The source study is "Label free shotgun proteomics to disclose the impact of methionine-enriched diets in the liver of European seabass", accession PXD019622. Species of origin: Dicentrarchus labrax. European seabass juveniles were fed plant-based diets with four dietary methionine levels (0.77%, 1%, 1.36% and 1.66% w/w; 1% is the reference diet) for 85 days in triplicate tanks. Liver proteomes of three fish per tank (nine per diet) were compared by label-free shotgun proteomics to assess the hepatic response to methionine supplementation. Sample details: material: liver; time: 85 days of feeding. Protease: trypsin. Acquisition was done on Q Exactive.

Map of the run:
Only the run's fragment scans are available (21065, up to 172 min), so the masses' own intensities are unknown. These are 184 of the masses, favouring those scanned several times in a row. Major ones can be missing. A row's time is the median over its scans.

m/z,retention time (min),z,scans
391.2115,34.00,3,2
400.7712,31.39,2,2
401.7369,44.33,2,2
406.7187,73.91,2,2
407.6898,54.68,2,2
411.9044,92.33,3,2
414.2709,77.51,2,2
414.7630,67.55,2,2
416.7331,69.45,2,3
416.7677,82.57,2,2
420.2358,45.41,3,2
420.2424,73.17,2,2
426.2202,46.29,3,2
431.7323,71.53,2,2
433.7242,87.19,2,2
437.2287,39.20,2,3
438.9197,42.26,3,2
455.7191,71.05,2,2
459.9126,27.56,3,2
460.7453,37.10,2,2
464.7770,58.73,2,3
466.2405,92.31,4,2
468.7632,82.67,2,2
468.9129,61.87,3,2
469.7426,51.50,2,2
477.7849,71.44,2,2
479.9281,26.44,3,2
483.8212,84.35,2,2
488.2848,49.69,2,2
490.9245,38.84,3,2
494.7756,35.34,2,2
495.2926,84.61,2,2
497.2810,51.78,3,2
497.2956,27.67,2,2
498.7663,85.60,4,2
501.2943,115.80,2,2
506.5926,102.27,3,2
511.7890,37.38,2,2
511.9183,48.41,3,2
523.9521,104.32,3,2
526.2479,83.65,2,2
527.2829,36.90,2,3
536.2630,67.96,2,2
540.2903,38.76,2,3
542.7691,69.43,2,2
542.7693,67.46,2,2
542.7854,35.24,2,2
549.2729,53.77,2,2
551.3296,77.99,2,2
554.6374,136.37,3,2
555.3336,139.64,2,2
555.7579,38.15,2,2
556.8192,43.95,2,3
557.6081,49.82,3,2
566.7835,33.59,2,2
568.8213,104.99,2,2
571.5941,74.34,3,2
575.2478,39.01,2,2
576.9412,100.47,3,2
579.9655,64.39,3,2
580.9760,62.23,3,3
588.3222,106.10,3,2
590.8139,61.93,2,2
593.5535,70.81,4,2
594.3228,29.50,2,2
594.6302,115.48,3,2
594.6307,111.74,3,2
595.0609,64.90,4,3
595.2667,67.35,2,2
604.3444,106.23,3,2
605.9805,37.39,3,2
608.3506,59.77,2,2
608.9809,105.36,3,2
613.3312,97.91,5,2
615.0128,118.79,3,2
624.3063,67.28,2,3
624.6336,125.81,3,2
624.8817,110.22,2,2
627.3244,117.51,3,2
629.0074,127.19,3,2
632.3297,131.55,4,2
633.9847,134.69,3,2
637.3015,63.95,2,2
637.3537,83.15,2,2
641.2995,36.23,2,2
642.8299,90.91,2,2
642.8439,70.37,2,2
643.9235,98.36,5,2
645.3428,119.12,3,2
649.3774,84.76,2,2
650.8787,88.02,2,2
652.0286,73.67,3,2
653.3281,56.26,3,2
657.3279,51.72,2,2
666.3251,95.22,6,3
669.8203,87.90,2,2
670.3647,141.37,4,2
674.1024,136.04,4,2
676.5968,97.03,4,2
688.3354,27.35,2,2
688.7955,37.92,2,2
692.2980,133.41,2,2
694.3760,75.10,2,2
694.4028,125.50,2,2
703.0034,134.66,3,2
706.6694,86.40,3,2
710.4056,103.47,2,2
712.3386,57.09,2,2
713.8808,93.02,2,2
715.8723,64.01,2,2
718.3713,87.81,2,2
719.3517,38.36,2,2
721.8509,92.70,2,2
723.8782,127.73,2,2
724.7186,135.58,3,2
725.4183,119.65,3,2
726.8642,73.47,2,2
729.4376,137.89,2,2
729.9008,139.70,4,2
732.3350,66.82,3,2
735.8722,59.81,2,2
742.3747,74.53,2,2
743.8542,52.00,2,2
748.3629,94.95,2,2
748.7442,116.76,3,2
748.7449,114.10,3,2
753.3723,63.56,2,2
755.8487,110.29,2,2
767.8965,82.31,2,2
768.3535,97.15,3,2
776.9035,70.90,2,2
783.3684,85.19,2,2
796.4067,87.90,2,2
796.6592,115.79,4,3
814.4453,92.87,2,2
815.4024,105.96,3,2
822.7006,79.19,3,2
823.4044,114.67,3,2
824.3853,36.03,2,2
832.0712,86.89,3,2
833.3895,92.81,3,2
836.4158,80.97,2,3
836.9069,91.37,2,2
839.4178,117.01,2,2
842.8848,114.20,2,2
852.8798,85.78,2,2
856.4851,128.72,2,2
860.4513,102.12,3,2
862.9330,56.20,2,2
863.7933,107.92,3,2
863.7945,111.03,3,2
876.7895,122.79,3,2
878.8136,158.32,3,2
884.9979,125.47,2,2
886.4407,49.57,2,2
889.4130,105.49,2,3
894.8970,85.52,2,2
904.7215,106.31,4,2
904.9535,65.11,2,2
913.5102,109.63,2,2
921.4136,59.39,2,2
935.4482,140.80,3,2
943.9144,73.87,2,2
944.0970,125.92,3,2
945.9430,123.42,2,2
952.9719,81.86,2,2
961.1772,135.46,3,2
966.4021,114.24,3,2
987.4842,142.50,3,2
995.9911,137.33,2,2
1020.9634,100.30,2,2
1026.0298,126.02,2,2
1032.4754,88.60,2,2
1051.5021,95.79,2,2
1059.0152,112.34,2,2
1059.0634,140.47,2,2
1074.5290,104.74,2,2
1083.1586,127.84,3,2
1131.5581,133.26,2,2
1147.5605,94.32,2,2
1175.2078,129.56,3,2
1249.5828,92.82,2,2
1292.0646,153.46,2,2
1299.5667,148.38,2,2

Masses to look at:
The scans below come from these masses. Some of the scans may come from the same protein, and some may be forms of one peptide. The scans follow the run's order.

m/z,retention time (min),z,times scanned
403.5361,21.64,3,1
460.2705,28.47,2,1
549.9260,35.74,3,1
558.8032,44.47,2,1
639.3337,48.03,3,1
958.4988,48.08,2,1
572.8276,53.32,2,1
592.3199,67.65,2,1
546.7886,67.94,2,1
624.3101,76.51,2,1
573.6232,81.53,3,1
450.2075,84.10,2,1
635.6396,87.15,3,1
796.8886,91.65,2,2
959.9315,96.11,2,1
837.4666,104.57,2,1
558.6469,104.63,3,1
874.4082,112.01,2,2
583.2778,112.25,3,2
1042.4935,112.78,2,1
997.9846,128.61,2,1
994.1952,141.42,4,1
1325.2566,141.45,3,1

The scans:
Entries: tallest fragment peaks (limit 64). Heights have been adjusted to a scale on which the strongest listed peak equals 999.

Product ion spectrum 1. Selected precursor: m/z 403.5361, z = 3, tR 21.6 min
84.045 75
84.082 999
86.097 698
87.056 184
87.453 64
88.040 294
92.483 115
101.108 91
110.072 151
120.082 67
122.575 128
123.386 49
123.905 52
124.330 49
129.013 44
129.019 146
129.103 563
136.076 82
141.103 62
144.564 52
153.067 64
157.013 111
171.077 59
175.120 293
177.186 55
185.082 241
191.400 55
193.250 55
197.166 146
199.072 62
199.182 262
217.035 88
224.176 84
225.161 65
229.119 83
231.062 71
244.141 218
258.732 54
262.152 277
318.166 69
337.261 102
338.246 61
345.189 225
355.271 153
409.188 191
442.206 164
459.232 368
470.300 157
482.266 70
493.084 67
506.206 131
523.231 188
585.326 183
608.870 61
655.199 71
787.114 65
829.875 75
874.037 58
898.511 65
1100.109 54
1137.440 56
Labelled peaks: y1 = 175.120, y2 = 262.152, y3 = 409.188, y4 = 523.231, b3 = 355.271, b4 = 470.300, b5 = 585.326, y2-H2O = 244.141, y2-H2O++ = 122.575, y3-CH4SO = 345.189, y4-CH4SO = 459.232, y4-NH3 = 506.206, b2-H2O = 224.176, b2-NH3 = 225.161, b3-H2O = 337.261, b3-NH3 = 338.246, a1 = 101.108, immonium K-NH3 = 84.082, immonium L/I = 86.097, immonium N = 87.056, immonium D = 88.040
Hits:
1. KLIDDTNM[Oxidation]SR, very strong, 99%
From: Keratin 18a, tandem duplicate 1 (LOC127377292, A0A8P4KAR8) (or a close relative)

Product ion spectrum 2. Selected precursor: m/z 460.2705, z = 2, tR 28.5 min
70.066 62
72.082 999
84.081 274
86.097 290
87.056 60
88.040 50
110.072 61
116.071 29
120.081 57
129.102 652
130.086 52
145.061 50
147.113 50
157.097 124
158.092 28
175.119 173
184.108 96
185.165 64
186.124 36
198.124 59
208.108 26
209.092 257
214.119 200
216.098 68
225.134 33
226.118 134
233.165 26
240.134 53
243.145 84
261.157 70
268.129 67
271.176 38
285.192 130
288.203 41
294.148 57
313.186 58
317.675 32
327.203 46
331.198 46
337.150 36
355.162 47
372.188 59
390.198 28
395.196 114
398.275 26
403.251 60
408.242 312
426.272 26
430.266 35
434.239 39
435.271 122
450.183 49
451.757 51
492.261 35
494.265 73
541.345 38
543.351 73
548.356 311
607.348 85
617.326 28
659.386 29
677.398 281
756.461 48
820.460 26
Labelled peaks: y1 = 147.113, y2 = 294.148, y3 = 395.196, y4 = 494.265, y5 = 607.348, y8 = 820.460, b2 = 157.097, b3 = 214.119, b4 = 313.186, b5 = 426.272, y1-NH3 = 130.086, y3-CH4SO = 331.198, y4-CH4SO = 430.266, y5-CH4SO = 543.351, y8-CH4SO = 756.461, a2 = 129.102, a3 = 186.124, a4 = 285.192, a5 = 398.275, p-NH3++ = 451.757, int(GGVI) = 327.203, immonium V = 72.082, immonium K-NH3 = 84.081, immonium L/I = 86.097
Hits:
1. VGGVIVTM[Oxidation]K, strong, 90%
From: Phenazine biosynthesis like protein domain containing (LOC127351116, A0A8P4KPN2)
Likely co-fragmented peptide: NKEIFLR/2 at m/z 460.27, with y1 = 175.119, b2 = 243.145, y2 = 288.203, b3 = 372.188, y3 = 435.271, y4 = 548.356, y5 = 677.398

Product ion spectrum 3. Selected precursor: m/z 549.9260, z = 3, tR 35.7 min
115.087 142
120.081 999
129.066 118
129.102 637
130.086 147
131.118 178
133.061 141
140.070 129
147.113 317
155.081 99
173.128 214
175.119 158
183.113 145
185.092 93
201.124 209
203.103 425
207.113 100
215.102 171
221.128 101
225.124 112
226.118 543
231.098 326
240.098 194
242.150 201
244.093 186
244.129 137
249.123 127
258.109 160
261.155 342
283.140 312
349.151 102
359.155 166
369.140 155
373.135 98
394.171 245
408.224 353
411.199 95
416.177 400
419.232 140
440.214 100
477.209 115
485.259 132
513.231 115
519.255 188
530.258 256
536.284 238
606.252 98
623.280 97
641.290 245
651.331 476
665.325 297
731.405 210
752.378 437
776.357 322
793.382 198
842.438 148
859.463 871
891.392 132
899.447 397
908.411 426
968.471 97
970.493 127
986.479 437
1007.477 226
Labelled peaks: y1 = 147.113, y2 = 261.155, y3 = 408.224, y4 = 536.284, y5 = 665.325, y6 = 793.382, y7 = 908.411, y8 = 1007.477, b2 = 231.098, b3 = 359.155, b4 = 416.177, b5 = 513.231, b6 = 641.290, y1-H2O = 129.102, y1-NH3 = 130.086, y2-NH3 = 244.129, y4-NH3 = 519.255, y6-NH3 = 776.357, y7-NH3 = 891.392, b6-H2O = 623.280, a2 = 203.103, int(QGP) = 283.140, int(DQE) = 373.135, int(QGPQ) = 411.199, int(PQVD) = 440.214, immonium F = 120.081
Hits:
1. TEQGPQVDQEQFNK, very strong, 99%
From: aldehyde dehydrogenase (NAD(+)) (LOC127367446, A0A8C4I7D7)

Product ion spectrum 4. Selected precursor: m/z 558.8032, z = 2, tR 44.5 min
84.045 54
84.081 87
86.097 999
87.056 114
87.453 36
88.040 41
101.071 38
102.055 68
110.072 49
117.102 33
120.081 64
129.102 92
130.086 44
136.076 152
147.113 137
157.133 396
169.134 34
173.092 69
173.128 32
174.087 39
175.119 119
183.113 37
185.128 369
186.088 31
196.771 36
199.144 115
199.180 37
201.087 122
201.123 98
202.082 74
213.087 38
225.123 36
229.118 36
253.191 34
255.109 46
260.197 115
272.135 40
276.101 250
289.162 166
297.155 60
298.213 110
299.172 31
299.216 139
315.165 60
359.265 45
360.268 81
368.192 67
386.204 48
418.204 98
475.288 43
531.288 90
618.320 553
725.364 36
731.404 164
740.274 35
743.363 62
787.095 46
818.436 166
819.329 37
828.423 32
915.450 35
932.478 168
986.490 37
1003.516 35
Labelled peaks: y1 = 175.119, y2 = 289.162, y3 = 418.204, y4 = 531.288, y5 = 618.320, y6 = 731.404, y7 = 818.436, y8 = 932.478, y9 = 1003.516, b2 = 185.128, b3 = 299.172, b4 = 386.204, y2-NH3 = 272.135, y8-NH3 = 915.450, y9-NH3 = 986.490, b4-H2O = 368.192, a2 = 157.133, int(SL-CO) = 173.128, int(NS-CO) = 174.087, int(SL-H2O) = 183.113, int(AN) = 186.088, int(SL) = 201.123, int(NS) = 202.082, int(NSL-H2O) = 297.155, int(NSL) = 315.165, immonium E-H2O = 84.045, immonium L/I = 86.097, immonium N = 87.056, immonium E = 102.055
Hits:
1. LANSLSLENR, very strong, 99%
From: Vitellogenin domain-containing protein (apobb.1, A0A8C4GX89)

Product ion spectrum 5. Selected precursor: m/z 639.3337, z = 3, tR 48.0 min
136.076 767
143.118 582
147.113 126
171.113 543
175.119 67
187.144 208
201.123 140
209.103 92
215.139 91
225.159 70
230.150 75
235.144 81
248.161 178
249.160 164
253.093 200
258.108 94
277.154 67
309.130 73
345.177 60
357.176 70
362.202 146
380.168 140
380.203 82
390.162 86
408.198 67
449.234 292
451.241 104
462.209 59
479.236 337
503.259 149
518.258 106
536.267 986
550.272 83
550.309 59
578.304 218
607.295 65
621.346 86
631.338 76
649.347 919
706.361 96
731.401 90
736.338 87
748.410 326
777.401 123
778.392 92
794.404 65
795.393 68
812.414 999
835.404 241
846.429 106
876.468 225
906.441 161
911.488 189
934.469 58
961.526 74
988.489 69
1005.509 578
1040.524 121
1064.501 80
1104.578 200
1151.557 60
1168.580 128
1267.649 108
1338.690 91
Labelled peaks: y1 = 147.113, y2 = 248.161, y3 = 362.202, y4 = 449.234, y5 = 536.267, y7 = 812.414, y8 = 911.488, y9 = 1040.524, y10 = 1168.580, y12 = 1338.690, y14++ = 795.393, b2 = 171.113, b6 = 578.304, b7 = 649.347, b8 = 748.410, b9 = 876.468, b10 = 1005.509, b10++ = 503.259, b11 = 1104.578, b12 = 1267.649, y2-H2O = 230.150, y3-NH3 = 345.177, y5-H2O = 518.258, y7-H2O = 794.404, y10-NH3 = 1151.557, b10-NH3 = 988.489, a2 = 143.118, a6 = 550.309, a7 = 621.346, int(LS) = 201.123, int(HA) = 209.103, int(YL-CO) = 249.160, int(QE) = 258.108, int(YL) = 277.154, int(GNH) = 309.130, int(VQE) = 357.176, int(GNHA) = 380.168, int(SSNT) = 390.162, int(VGNH) = 408.198, immonium Y = 136.076
Hits:
1. VAVGNHAVQEVYLSSNTK, very strong, 99%
From: Phenazine biosynthesis like protein domain containing (LOC127351116, A0A8P4KPN2)

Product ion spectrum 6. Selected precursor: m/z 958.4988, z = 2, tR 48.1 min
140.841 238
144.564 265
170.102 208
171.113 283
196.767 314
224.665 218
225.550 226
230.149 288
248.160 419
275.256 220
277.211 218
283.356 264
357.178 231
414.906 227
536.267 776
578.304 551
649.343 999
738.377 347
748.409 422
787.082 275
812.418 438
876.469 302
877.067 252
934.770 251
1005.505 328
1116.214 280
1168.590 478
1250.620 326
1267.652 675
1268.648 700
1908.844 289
Same neutral mass as scan 5, in a different charge state and at about the same time. Recurring here: that scan's b8, b9, b10, b12, y2, y5, y7 and y10.
Labelled peaks: y2 = 248.160, y5 = 536.267, y7 = 812.418, y10 = 1168.590, y13++ = 738.377, b2 = 171.113, b6 = 578.304, b7 = 649.343, b8 = 748.409, b9 = 876.469, b10 = 1005.505, b12 = 1267.652, y2-H2O = 230.149, b12-NH3 = 1250.620, int(VQE) = 357.178, b12 isotope = 1268.648
Hits:
1. VAVGNHAVQEVYLSSNTK, very strong, 99%
From: Phenazine biosynthesis like protein domain containing (LOC127351116, A0A8P4KPN2)

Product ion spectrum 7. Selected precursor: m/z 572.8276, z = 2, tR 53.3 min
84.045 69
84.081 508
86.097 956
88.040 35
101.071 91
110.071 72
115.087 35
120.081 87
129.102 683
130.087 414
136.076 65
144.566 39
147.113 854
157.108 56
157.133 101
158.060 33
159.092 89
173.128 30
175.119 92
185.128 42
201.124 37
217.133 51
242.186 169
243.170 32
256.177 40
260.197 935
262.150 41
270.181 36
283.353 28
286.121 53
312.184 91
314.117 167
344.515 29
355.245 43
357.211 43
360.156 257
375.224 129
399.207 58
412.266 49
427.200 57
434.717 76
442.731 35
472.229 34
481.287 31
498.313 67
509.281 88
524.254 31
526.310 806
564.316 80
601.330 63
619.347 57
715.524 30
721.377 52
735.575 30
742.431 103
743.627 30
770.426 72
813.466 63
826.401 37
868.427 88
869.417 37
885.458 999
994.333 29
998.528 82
Labelled peaks: y1 = 147.113, y2 = 260.197, y3 = 375.224, y5 = 619.347, b2 = 256.177, b3 = 355.245, b4 = 412.266, b5 = 526.310, b6++ = 312.184, b7 = 770.426, b8 = 885.458, y1-H2O = 129.102, y1-NH3 = 130.087, y2-H2O = 242.186, y2-NH3 = 243.170, y3-H2O = 357.211, y5-H2O = 601.330, b5-NH3 = 509.281, b8-NH3 = 868.427, b8-NH3++ = 434.717, a5 = 498.313, p-NH3++ = 564.316, int(PFD) = 360.156, immonium K-NH3 = 84.081, immonium L/I = 86.097, immonium D = 88.040, immonium F = 120.081
Hits:
1. RVVGNPFDLK, very strong, 99%
From: aldehyde dehydrogenase (NAD(+)) (LOC127367446, A0A8C4I7D7)

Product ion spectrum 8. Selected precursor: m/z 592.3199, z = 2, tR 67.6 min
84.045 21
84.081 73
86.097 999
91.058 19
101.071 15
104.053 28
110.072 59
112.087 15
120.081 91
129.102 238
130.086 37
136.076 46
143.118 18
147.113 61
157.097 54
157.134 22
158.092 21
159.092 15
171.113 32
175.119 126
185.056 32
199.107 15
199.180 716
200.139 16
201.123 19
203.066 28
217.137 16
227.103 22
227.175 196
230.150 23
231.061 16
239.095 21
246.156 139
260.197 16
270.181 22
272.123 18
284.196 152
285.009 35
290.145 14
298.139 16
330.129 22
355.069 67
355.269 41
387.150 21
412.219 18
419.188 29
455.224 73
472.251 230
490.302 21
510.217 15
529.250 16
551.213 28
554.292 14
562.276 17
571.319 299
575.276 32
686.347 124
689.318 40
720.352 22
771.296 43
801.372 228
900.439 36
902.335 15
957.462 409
Labelled peaks: y1 = 175.119, y2 = 246.156, y4 = 472.251, y5 = 571.319, y6 = 686.347, y7 = 801.372, y8 = 900.439, y9 = 957.462, b2 = 227.175, b3 = 284.196, y1-NH3 = 158.092, y4-NH3 = 455.224, y5-NH3 = 554.292, a2 = 199.180, int(GV-CO) = 129.102, int(IG-CO) = 143.118, int(GV) = 157.097, int(IG) = 171.113, int(PE-CO) = 199.107, int(DD-CO) = 203.066, int(PE) = 227.103, int(DD) = 231.061, int(IGV) = 270.181, int(GVD) = 272.123, int(PEA) = 298.139, int(VDD) = 330.129, int(GVDD) = 387.150, immonium E-H2O = 84.045, immonium L/I = 86.097, immonium R-NH3 = 112.087
Hits:
1. LIGVDDVPEAR, very strong, 99%
From: DAB adaptor protein 2 (dab2, A0A8C4F0X1)

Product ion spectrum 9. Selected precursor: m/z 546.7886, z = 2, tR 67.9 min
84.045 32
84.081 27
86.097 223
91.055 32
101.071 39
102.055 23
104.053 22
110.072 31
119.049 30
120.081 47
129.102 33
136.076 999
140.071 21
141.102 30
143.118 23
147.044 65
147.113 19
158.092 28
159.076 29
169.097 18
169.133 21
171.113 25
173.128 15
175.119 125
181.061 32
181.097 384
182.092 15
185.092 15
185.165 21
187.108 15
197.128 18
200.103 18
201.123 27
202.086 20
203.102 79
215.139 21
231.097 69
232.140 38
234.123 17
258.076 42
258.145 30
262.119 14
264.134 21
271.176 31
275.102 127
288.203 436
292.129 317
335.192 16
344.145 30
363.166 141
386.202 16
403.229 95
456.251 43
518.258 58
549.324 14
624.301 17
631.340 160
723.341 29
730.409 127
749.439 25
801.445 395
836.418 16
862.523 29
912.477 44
Labelled peaks: y1 = 175.119, y2 = 288.203, y3 = 403.229, y4 = 518.258, y5 = 631.340, y6 = 730.409, y7 = 801.445, b2 = 292.129, b3 = 363.166, y1-NH3 = 158.092, y2-NH3 = 271.176, y3-NH3 = 386.202, y8-NH3 = 912.477, y8-H2O++ = 456.251, b2-NH3 = 275.102, a2 = 264.134, int(AV-CO) = 143.118, int(AV) = 171.113, int(QA) = 200.103, int(LDD) = 344.145, immonium Q-NH3 = 84.045, immonium L/I = 86.097, immonium Q = 101.071, immonium Y = 136.076
Hits:
1. YQAVLDDLR, very strong, 99%
From: Keratin 18a, tandem duplicate 1 (LOC127377292, A0A8P4KAR8) (or a close relative)

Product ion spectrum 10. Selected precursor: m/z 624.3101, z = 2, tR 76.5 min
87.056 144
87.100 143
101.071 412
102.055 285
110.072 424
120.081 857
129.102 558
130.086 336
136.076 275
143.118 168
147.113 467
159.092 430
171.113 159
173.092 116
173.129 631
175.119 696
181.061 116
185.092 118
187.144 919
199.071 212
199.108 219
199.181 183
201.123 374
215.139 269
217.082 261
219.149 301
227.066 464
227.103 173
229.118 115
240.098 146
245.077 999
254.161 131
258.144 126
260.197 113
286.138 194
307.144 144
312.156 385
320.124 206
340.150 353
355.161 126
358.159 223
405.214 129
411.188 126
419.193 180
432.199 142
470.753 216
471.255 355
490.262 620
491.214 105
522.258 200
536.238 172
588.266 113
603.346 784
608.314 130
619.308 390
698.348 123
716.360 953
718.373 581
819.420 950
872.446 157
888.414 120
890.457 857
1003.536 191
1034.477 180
Labelled peaks: y1 = 175.119, y4 = 490.262, y5 = 603.346, y6 = 718.373, y7 = 819.420, y8 = 890.457, y9 = 1003.536, b2 = 245.077, b3 = 358.159, y8-H2O = 872.446, b2-H2O = 227.066, b3-H2O = 340.150, b4-H2O = 411.188, a1 = 102.055, a2 = 217.082
Hits:
1. EDIATDISLDR, very strong, 99%
From: Vitellogenin domain-containing protein (apobb.1, A0A8C4GX89)

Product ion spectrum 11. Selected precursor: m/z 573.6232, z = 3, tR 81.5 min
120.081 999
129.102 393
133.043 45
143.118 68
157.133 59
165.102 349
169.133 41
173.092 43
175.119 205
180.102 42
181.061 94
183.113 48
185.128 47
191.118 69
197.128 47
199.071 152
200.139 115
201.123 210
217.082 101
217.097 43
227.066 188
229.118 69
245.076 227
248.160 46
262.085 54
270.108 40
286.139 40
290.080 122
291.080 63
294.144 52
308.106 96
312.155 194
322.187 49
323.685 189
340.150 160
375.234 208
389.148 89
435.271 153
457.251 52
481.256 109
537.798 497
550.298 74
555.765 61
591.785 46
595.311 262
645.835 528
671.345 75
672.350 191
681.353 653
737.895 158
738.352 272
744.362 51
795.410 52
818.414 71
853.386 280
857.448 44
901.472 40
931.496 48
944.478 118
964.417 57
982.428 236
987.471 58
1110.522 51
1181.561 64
Labelled peaks: y1 = 175.119, y3 = 375.234, y5++ = 323.685, y8++ = 481.256, y9++ = 537.798, y10++ = 595.311, y11++ = 645.835, y12++ = 681.353, y13++ = 737.895, y14++ = 795.410, b2 = 245.076, y6-NH3 = 744.362, y7-NH3 = 857.448, y8-NH3 = 944.478, y12-H2O++ = 672.350, b2-H2O = 227.066, b3-H2O = 340.150, a2 = 217.082, int(IA-CO) = 157.133, int(AT) = 173.092, int(IS-H2O) = 183.113, int(IA) = 185.128, int(IS) = 201.123, int(DI) = 229.118
Hits:
1. EDIATDISLDRDLSR, very strong, 99%
From: Vitellogenin domain-containing protein (apobb.1, A0A8C4GX89)

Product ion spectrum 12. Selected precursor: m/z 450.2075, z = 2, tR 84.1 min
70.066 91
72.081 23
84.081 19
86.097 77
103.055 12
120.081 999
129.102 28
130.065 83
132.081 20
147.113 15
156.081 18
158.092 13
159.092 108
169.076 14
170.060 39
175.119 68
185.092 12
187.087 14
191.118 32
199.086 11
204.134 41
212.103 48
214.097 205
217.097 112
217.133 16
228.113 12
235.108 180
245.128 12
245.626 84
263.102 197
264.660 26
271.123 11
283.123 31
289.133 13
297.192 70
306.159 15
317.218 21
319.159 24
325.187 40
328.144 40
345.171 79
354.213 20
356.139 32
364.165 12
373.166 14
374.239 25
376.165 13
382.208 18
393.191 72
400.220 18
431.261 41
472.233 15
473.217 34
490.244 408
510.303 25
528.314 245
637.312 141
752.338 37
Labelled peaks: y1 = 175.119, y2 = 306.159, y3 = 393.191, y4 = 490.244, y4++ = 245.626, y5 = 637.312, y5++ = 319.159, y6 = 752.338, b2 = 263.102, y1-NH3 = 158.092, y2-NH3 = 289.133, y3-NH3 = 376.165, y4-H2O = 472.233, y4-NH3 = 473.217, a2 = 235.108, int(PS) = 185.092, int(FP-CO) = 217.133, int(FP) = 245.128, immonium P = 70.066, immonium F = 120.081
Hits:
1. FDFPSMR, very strong, 99%
From: Lactoylglutathione lyase (LOC127352050, A0A8C4H2L1)
Likely co-fragmented peptide: WWPGGLGK/2 at m/z 450.74, with y1 = 147.113, y2 = 204.134, y3 = 317.218, b2 = 373.166, y4 = 374.239, y5 = 431.261, y6 = 528.314

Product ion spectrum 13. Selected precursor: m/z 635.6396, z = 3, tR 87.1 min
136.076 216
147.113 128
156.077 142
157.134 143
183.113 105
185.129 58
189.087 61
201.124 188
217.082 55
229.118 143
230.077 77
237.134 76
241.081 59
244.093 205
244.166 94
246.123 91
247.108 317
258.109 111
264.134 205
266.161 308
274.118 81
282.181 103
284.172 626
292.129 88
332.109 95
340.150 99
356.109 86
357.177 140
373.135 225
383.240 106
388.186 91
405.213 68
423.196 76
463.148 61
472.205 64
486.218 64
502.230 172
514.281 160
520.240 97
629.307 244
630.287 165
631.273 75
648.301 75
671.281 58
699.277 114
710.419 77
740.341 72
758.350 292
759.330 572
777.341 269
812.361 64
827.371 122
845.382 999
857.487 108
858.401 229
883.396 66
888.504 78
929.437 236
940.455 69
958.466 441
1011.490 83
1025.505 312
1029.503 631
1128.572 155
Labelled peaks: y1 = 147.113, y2 = 284.172, y3 = 383.240, y4 = 514.281, y5 = 629.307, y6 = 758.350, y7 = 845.382, y7++ = 423.196, y8 = 958.466, y9 = 1029.503, y10 = 1128.572, b2 = 292.129, b3 = 405.213, b4 = 520.240, b5 = 648.301, b6 = 777.341, y2-H2O = 266.161, y6-H2O = 740.341, y7-H2O = 827.371, y8-H2O = 940.455, y9-H2O = 1011.490, b2-H2O = 274.118, b3-NH3 = 388.186, b4-H2O = 502.230, b5-H2O = 630.287, b5-NH3 = 631.273, b6-H2O = 759.330, b7-H2O = 858.401, b8-H2O = 929.437, a2 = 264.134, int(AL-CO) = 157.134, int(LS-H2O) = 183.113, int(AL) = 185.129, int(SE-CO) = 189.087, int(LS) = 201.124, int(SE) = 217.082, int(LD) = 229.118, int(VH) = 237.134, int(DQ) = 244.093, int(QE) = 258.109, int(SED) = 332.109, int(LDQ) = 357.177, int(DQE) = 373.135, int(SEDM) = 463.148, int(DQEV) = 472.205, int(LDQE) = 486.218, immonium Y = 136.076
Hits:
1. QYLDQEVALSEDMVHK, very strong, 99%
From: Reticulon (LOC127350257, A0A8P4G919)

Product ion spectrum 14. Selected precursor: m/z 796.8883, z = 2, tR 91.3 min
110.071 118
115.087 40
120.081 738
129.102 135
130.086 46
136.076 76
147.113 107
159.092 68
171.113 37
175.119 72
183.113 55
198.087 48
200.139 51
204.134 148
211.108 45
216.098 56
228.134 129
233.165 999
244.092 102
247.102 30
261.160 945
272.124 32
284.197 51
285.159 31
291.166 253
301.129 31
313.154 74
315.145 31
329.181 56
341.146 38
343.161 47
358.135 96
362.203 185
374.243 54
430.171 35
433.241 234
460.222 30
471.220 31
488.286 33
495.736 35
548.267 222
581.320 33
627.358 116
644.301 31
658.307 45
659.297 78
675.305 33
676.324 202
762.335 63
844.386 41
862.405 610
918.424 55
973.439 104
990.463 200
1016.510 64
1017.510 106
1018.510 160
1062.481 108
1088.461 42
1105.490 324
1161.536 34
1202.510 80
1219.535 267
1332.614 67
Labelled peaks: y1 = 147.113, y2 = 204.134, y3 = 291.166, y4 = 362.203, y5 = 433.241, y6 = 548.267, y7 = 676.324, y8 = 862.405, y9 = 990.463, y9++ = 495.736, y10 = 1105.490, y11 = 1219.535, y12 = 1332.614, b2 = 261.160, b3 = 374.243, b4 = 488.286, y1-H2O = 129.102, y1-NH3 = 130.086, y7-NH3 = 659.297, y9-NH3 = 973.439, y10-NH3 = 1088.461, y11-NH3 = 1202.510, a2 = 233.165, int(ASG-H2O) = 198.087, int(IN-CO) = 200.139, int(ASG) = 216.098, int(IN) = 228.134, int(N[Deamidated]Q) = 244.092, int(QW) = 315.145, int(INN[Deamidated]) = 343.161, int(NN[Deamidated]Q) = 358.135, int(N[Deamidated]QW) = 430.171, int(INN[Deamidated]Q) = 471.220, immonium F = 120.081, immonium W = 159.092
Hits:
1. LFINN[Deamidated]QWQDAASGK, very strong, 99%
From: aldehyde dehydrogenase (NAD(+)) (LOC127367446, A0A8C4I7D7)

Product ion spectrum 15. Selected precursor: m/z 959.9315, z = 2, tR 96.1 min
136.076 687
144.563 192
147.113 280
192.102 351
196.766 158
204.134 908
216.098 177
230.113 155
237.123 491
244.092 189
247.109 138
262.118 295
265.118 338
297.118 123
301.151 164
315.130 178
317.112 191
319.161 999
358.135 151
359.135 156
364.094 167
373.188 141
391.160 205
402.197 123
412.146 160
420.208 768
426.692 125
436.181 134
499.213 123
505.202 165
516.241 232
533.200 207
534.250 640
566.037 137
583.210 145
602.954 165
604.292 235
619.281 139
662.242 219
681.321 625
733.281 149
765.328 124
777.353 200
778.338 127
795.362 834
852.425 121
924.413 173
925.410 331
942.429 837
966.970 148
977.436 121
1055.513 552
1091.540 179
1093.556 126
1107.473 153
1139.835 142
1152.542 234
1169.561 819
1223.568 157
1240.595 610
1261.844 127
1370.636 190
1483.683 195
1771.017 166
Labelled peaks: y1 = 147.113, y2 = 204.134, y3 = 319.161, y4 = 420.208, y5 = 534.250, y6 = 681.321, y7 = 795.362, y8 = 942.429, y9 = 1055.513, y10 = 1169.561, y11 = 1240.595, y13 = 1483.683, b2 = 265.118, b4 = 436.181, b9 = 977.436, y3-H2O = 301.151, y4-H2O = 402.197, y5-H2O = 516.241, y7-H2O = 777.353, y7-NH3 = 778.338, y8-H2O = 924.413, y8-NH3 = 925.410, y11-NH3 = 1223.568, b2-H2O = 247.109, b5-NH3 = 533.200, b6-NH3 = 662.242, b7-NH3 = 733.281, b10-NH3 = 1107.473, a2 = 237.123, int(NT) = 216.098, int(NE) = 244.092, int(FN) = 262.118, int(NEA-H2O) = 297.118, int(NEA) = 315.130, int(NNE) = 358.135, immonium Y = 136.076
Hits:
1. YTGNNEANLFNFNTN[Deamidated]GK, very strong, 99%
From: Vitellogenin domain-containing protein (apobb.1, A0A8C4GX89)

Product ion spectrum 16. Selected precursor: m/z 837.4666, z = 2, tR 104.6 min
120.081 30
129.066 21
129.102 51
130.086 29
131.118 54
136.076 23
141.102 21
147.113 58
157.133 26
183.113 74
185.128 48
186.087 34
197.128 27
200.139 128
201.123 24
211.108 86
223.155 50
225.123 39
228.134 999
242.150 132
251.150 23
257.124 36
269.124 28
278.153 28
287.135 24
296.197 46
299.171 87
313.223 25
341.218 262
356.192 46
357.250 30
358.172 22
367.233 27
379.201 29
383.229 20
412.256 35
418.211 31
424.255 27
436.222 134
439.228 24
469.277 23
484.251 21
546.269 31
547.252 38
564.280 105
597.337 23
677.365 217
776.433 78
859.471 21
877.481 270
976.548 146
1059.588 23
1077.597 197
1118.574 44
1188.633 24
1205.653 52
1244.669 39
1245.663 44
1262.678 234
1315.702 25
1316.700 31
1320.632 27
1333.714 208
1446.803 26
Labelled peaks: y1 = 147.113, y2 = 278.153, y3 = 379.201, y4 = 436.222, y5 = 564.280, y6 = 677.365, y7 = 776.433, y8 = 877.481, y9 = 976.548, y10 = 1077.597, y11 = 1205.653, y12 = 1262.678, y13 = 1333.714, y14 = 1446.803, b2 = 228.134, b3 = 341.218, b4 = 412.256, b5 = 469.277, b6 = 597.337, y1-H2O = 129.102, y1-NH3 = 130.086, y4-H2O = 418.211, y5-H2O = 546.269, y5-NH3 = 547.252, y8-H2O = 859.471, y10-H2O = 1059.588, y11-NH3 = 1188.633, y12-H2O = 1244.669, y13-H2O = 1315.702, b2-NH3 = 211.108, a2 = 200.139, a3 = 313.223, int(AG) = 129.066, int(IA-CO) = 157.133, int(TV-H2O) = 183.113, int(IA) = 185.128, int(GQ) = 186.087, int(TV) = 201.123, int(LQ) = 242.150, int(AGQ) = 257.124, int(GQT-H2O) = 269.124, int(GQT) = 287.135, int(NIA) = 299.171, int(NIAG) = 356.192, int(AGQT) = 358.172, y12-H2O isotope = 1245.663, y13-H2O isotope = 1316.700
Hits:
1. INIAGQTVTVLQGTMK, very strong, 99%
From: Phenazine biosynthesis like protein domain containing (LOC127351116, A0A8P4KPN2)

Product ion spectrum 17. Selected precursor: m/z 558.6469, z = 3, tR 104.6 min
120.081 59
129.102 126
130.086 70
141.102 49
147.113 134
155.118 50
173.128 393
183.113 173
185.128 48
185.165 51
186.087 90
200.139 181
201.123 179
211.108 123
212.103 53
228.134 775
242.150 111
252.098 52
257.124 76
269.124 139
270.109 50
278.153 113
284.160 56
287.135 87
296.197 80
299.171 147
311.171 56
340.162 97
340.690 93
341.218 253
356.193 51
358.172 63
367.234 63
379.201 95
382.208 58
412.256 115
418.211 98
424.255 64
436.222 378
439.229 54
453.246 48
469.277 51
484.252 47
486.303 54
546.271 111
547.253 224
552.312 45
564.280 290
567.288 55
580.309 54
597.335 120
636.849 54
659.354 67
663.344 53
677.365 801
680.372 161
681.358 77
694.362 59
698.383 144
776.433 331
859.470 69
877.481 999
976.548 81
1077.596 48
The same neutral mass as scan 16, at another charge and at about the same time. The peaks in common include that scan's y3, y4, y5, y6, y7, y8, y9 and y10.
Labelled peaks: y1 = 147.113, y2 = 278.153, y3 = 379.201, y4 = 436.222, y5 = 564.280, y6 = 677.365, y7 = 776.433, y8 = 877.481, y9 = 976.548, y10 = 1077.596, b2 = 228.134, b3 = 341.218, b4 = 412.256, b5 = 469.277, b6 = 597.335, b7 = 698.383, y1-H2O = 129.102, y1-NH3 = 130.086, y4-H2O = 418.211, y5-H2O = 546.271, y5-NH3 = 547.253, y6-H2O = 659.354, y8-H2O = 859.470, b2-NH3 = 211.108, b6-NH3 = 580.309, b7-H2O = 680.372, b7-NH3 = 681.358, a2 = 200.139, int(TV-CO) = 173.128, int(TV-H2O) = 183.113, int(IA) = 185.128, int(GQ) = 186.087, int(TV) = 201.123, int(LQ) = 242.150, int(AGQ) = 257.124, int(GQT-H2O) = 269.124, int(GQT) = 287.135, int(NIA) = 299.171, int(NIAG) = 356.193, int(AGQT) = 358.172
Hits:
1. INIAGQTVTVLQGTMK, very strong, 99%
From: Phenazine biosynthesis like protein domain containing (LOC127351116, A0A8P4KPN2)

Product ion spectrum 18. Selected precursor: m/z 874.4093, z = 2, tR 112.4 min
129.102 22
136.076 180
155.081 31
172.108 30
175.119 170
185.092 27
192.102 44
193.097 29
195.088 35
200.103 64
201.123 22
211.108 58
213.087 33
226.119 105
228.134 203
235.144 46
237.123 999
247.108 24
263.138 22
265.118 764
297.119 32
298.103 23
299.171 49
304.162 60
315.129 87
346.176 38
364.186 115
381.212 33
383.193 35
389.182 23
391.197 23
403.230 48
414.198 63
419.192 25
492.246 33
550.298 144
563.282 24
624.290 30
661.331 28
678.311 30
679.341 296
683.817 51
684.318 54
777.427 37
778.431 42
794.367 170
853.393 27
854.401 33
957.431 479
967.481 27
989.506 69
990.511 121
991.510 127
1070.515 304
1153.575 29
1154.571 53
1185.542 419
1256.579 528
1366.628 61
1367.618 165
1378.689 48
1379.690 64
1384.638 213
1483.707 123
Labelled peaks: y1 = 175.119, y2 = 304.162, y3 = 403.230, y4 = 550.298, y5 = 679.341, y6 = 794.367, y7 = 957.431, y8 = 1070.515, y9 = 1185.542, y10 = 1256.579, y11 = 1384.638, y12 = 1483.707, b2 = 265.118, b3 = 364.186, b4 = 492.246, b5 = 563.282, b6 = 678.311, y5-H2O = 661.331, y11-H2O = 1366.628, y11-NH3 = 1367.618, y11-H2O++ = 683.817, b2-H2O = 247.108, b3-H2O = 346.176, a2 = 237.123, int(QA-CO) = 172.108, int(QA) = 200.103, int(VQ) = 228.134, int(YV-CO) = 235.144, int(YV) = 263.138, int(VQA) = 299.171, int(QAD) = 315.129, int(YVQ) = 391.197, int(VQAD) = 414.198, immonium Y = 136.076, y11-H2O++ isotope = 684.318
Hits:
1. TYVQADIYDEFVER, very strong, 99%
From: aldehyde dehydrogenase (NAD(+)) (LOC127367446, A0A8C4I7D7)

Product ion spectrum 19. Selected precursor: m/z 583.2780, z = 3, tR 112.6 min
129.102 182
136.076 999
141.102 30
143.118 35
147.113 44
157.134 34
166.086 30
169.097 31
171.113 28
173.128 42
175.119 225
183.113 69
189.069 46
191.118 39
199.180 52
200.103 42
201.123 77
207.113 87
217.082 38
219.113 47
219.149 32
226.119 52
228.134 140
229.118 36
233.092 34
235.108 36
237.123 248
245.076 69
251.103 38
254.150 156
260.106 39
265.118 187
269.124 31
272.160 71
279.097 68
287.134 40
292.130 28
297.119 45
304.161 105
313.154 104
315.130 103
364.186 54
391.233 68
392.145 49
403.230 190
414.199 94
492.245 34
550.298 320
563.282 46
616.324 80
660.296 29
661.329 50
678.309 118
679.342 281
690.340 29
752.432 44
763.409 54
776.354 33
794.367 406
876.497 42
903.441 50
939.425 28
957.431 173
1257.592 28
The same neutral mass as scan 18, at another charge and at about the same time. The peaks in common include scan 18's b6, y1, y2, y3, y4, y5, y6 and y7.
Labelled peaks: y1 = 175.119, y2 = 304.161, y3 = 403.230, y4 = 550.298, y5 = 679.342, y6 = 794.367, y7 = 957.431, b2 = 265.118, b3 = 364.186, b4 = 492.245, b5 = 563.282, b6 = 678.309, y2-NH3 = 287.134, y5-H2O = 661.329, y6-H2O = 776.354, y7-H2O = 939.425, b6-H2O = 660.296, a2 = 237.123, int(QA) = 200.103, int(DI-CO) = 201.123, int(DE-CO) = 217.082, int(VQ) = 228.134, int(DI) = 229.118, int(DE) = 245.076, int(YD-CO) = 251.103, int(YD) = 279.097, int(QAD) = 315.130, int(DEF) = 392.145, int(VQAD) = 414.199, immonium Y = 136.076
Hits:
1. TYVQADIYDEFVER, very strong, 99%
From: aldehyde dehydrogenase (NAD(+)) (LOC127367446, A0A8C4I7D7)

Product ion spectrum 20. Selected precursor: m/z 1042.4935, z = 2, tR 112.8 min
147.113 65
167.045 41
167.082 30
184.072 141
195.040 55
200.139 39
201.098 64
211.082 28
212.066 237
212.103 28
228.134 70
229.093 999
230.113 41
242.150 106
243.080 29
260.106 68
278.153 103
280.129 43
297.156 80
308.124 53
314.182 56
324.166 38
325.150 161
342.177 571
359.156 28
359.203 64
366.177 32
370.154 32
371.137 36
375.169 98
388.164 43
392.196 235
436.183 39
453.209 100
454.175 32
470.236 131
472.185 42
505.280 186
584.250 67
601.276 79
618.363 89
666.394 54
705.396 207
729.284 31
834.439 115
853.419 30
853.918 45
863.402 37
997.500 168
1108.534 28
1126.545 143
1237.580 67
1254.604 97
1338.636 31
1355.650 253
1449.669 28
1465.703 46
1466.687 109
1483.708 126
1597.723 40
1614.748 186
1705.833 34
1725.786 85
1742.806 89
Labelled peaks: y1 = 147.113, y2 = 278.153, y3 = 392.196, y4 = 505.280, y5 = 618.363, y6 = 705.396, y7 = 834.439, y8 = 997.500, y9 = 1126.545, y10 = 1254.604, y11 = 1355.650, y12 = 1483.708, y13 = 1614.748, y14 = 1742.806, b2 = 229.093, b3 = 342.177, b4 = 470.236, b5 = 601.276, y3-NH3 = 375.169, y9-H2O = 1108.534, y10-NH3 = 1237.580, y12-H2O = 1465.703, y12-NH3 = 1466.687, y13-NH3 = 1597.723, y14-NH3 = 1725.786, y14-NH3++ = 863.402, b2-H2O = 211.082, b2-NH3 = 212.066, b3-H2O = 324.166, b3-NH3 = 325.150, b4-NH3 = 453.209, b5-NH3 = 584.250, a2 = 201.098, a3 = 314.182, int(NI-CO) = 200.139, int(QT-H2O) = 212.103, int(NI) = 228.134, int(QT) = 230.113, int(IQ) = 242.150, int(QM) = 260.106, int(TQE) = 359.156, int(QMQ) = 388.164
Hits:
1. NNIQMQTQEYESLLNMK, very strong, 99%
From: Keratin 18a, tandem duplicate 1 (LOC127377292, A0A8P4KAR8) (or a close relative)

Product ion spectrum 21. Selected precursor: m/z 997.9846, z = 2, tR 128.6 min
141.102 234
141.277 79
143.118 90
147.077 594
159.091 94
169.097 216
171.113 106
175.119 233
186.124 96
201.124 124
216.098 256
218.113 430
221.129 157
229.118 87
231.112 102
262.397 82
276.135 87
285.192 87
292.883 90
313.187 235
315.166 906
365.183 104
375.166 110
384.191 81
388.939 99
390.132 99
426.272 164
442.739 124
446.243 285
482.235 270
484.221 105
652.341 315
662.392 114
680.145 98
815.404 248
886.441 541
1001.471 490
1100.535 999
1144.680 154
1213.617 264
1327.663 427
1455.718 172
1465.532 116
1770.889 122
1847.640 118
Labelled peaks: y1 = 175.119, y4 = 482.235, y6 = 652.341, y7 = 815.404, y8 = 886.441, y9 = 1001.471, y10 = 1100.535, y11 = 1213.617, y12 = 1327.663, y13 = 1455.718, b2-H2O = 231.112, b4-H2O = 375.166, a2 = 221.129, int(GI-CO) = 143.118, int(GI) = 171.113, int(FQ) = 276.135, int(GIGS) = 315.166
Hits:
1. FTSGFQNIVDAYGIGSYR, very strong, 99%
From: V-type proton ATPase subunit a (atp6v0a1a, A0A8C4NTL9)

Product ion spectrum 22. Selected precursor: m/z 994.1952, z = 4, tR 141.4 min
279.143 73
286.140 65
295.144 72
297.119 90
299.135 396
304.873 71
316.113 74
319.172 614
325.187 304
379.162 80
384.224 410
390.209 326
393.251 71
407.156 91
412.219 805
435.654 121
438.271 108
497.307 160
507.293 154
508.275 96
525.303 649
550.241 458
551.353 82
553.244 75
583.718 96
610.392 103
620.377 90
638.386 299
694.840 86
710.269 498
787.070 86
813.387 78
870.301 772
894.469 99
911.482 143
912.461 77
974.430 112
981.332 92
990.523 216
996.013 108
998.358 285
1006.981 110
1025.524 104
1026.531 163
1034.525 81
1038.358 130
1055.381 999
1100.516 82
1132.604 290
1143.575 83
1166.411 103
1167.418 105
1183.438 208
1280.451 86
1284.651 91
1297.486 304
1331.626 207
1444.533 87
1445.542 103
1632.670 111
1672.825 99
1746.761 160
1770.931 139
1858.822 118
Labelled peaks: y3 = 319.172, y4 = 390.209, y5 = 550.241, y6 = 710.269, y7 = 870.301, y7++ = 435.654, y8 = 998.358, y9 = 1055.381, y10 = 1183.438, y11 = 1297.486, b3 = 299.135, b4 = 412.219, b5 = 525.303, b6 = 638.386, b9 = 911.482, b10 = 1025.524, y8-NH3 = 981.332, y9-NH3 = 1038.358, y10-NH3 = 1166.411, y11-NH3 = 1280.451, b5-H2O = 507.293, b5-NH3 = 508.275, b6-H2O = 620.377, a4 = 384.224, a5 = 497.307, a6 = 610.392, int(DAV) = 286.140, int(FF) = 295.144, int(EDA) = 316.113, int(PNI) = 325.187, int(PNII) = 438.271, int(PNIIL) = 551.353, y10-NH3 isotope = 1167.418
Hits:
1. SPNIILSDANMEDAVEQSHFALFFNQGQC[Carbamidomethyl]C[Carbamidomethyl]C[Carbamidomethyl]AGSR, strong, 90%
From: aldehyde dehydrogenase (NAD(+)) (LOC127367446, A0A8C4I7D7)

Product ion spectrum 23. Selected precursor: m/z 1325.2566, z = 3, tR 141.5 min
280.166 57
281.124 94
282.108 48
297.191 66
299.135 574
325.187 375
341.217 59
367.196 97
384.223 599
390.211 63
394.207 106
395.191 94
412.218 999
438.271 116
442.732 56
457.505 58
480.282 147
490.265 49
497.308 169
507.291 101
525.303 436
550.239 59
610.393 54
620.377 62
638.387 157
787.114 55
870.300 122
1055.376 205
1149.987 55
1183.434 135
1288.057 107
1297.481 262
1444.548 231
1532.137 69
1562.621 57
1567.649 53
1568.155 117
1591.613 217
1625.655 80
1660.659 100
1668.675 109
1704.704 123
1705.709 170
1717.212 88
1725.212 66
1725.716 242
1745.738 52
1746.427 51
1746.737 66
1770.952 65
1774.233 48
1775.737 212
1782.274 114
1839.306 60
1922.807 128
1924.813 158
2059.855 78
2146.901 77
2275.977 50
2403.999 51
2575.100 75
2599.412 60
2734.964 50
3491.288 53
The same neutral mass as scan 22, in a different charge state and at about the same time. Shared peaks include that scan's b5, b6, y4, y5, y7, y9, y10 and y11.
Labelled peaks: y4 = 390.211, y5 = 550.239, y7 = 870.300, y9 = 1055.376, y10 = 1183.434, y11 = 1297.481, y12 = 1444.548, y13 = 1591.613, y14 = 1704.704, y15 = 1775.737, y16 = 1922.807, y17 = 2059.855, y18 = 2146.901, y20 = 2403.999, y26++ = 1532.137, y27++ = 1567.649, y29++ = 1668.675, y30++ = 1725.212, b3 = 299.135, b4 = 412.218, b5 = 525.303, b6 = 638.387, b3-H2O = 281.124, b3-NH3 = 282.108, b4-H2O = 394.207, b4-NH3 = 395.191, b5-H2O = 507.291, b6-H2O = 620.377, a4 = 384.223, a5 = 497.308, a6 = 610.393, int(PNI) = 325.187, int(NII) = 341.217, int(PNII) = 438.271, y27++ isotope = 1568.155, y14 isotope = 1705.709, y30++ isotope = 1725.716
Hits:
1. SPNIILSDANMEDAVEQSHFALFFNQGQC[Carbamidomethyl]C[Carbamidomethyl]C[Carbamidomethyl]AGSR, very strong, 99%
From: aldehyde dehydrogenase (NAD(+)) (LOC127367446, A0A8C4I7D7)

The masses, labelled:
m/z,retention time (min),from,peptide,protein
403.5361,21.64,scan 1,KLIDDTNM[Oxidation]SR,"Keratin 18a, tandem duplicate 1 (A0A8P4KAR8) (or a close relative)"
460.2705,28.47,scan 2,VGGVIVTM[Oxidation]K,Phenazine biosynthesis like protein domain containing (A0A8P4KPN2)
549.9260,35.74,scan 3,TEQGPQVDQEQFNK,aldehyde dehydrogenase (NAD(+)) (A0A8C4I7D7)
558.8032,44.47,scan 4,LANSLSLENR,apobb.1
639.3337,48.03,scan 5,VAVGNHAVQEVYLSSNTK,Phenazine biosynthesis like protein domain containing (A0A8P4KPN2)
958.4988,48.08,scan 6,VAVGNHAVQEVYLSSNTK,Phenazine biosynthesis like protein domain containing (A0A8P4KPN2)
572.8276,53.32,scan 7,RVVGNPFDLK,aldehyde dehydrogenase (NAD(+)) (A0A8C4I7D7)
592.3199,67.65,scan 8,LIGVDDVPEAR,dab2
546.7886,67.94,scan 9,YQAVLDDLR,"Keratin 18a, tandem duplicate 1 (A0A8P4KAR8) (or a close relative)"
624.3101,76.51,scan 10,EDIATDISLDR,apobb.1
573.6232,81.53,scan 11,EDIATDISLDRDLSR,apobb.1
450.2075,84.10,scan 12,FDFPSMR,Lactoylglutathione lyase (A0A8C4H2L1)
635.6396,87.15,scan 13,QYLDQEVALSEDMVHK,Reticulon (A0A8P4G919)
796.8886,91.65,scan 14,LFINN[Deamidated]QWQDAASGK,aldehyde dehydrogenase (NAD(+)) (A0A8C4I7D7)
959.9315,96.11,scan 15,YTGNNEANLFNFNTN[Deamidated]GK,apobb.1
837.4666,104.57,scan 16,INIAGQTVTVLQGTMK,Phenazine biosynthesis like protein domain containing (A0A8P4KPN2)
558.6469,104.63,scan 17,INIAGQTVTVLQGTMK,Phenazine biosynthesis like protein domain containing (A0A8P4KPN2)
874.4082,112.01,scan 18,TYVQADIYDEFVER,aldehyde dehydrogenase (NAD(+)) (A0A8C4I7D7)
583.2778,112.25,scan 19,TYVQADIYDEFVER,aldehyde dehydrogenase (NAD(+)) (A0A8C4I7D7)
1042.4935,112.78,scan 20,NNIQMQTQEYESLLNMK,"Keratin 18a, tandem duplicate 1 (A0A8P4KAR8) (or a close relative)"
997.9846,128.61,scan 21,FTSGFQNIVDAYGIGSYR,atp6v0a1a
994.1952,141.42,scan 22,SPNIILSDANMEDAVEQSHFALFFNQGQC[Carbamidomethyl]C[Carbamidomethyl]C[Carbamidomethyl]AGSR,aldehyde dehydrogenase (NAD(+)) (A0A8C4I7D7)
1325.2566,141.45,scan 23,SPNIILSDANMEDAVEQSHFALFFNQGQC[Carbamidomethyl]C[Carbamidomethyl]C[Carbamidomethyl]AGSR,aldehyde dehydrogenase (NAD(+)) (A0A8C4I7D7)

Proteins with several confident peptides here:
- Scans 1, 9 and 20: 3 peptides of Keratin 18a, tandem duplicate 1 (LOC127377292, A0A8P4KAR8). These scans cover residues 135-143, 193-202 and 360-376 of its 433 residues.
- Scans 2, 5, 6, 16 and 17: 3 peptides of Phenazine biosynthesis like protein domain containing (LOC127351116, A0A8P4KPN2). These scans cover residues 146-163, 197-205 and 275-290 of its 291 residues.
- Scans 3, 7, 14, 18, 19, 22 and 23: 5 peptides of aldehyde dehydrogenase (NAD(+)) (LOC127367446, A0A8C4I7D7). These scans cover residues 76-89, 327-375 and 383-406 of its 554 residues.
- Scans 4, 10, 11 and 15: 4 peptides of Vitellogenin domain-containing protein (apobb.1, A0A8C4GX89). These scans cover residues 182-196, 3080-3089 and 3257-3273 of its 3807 residues.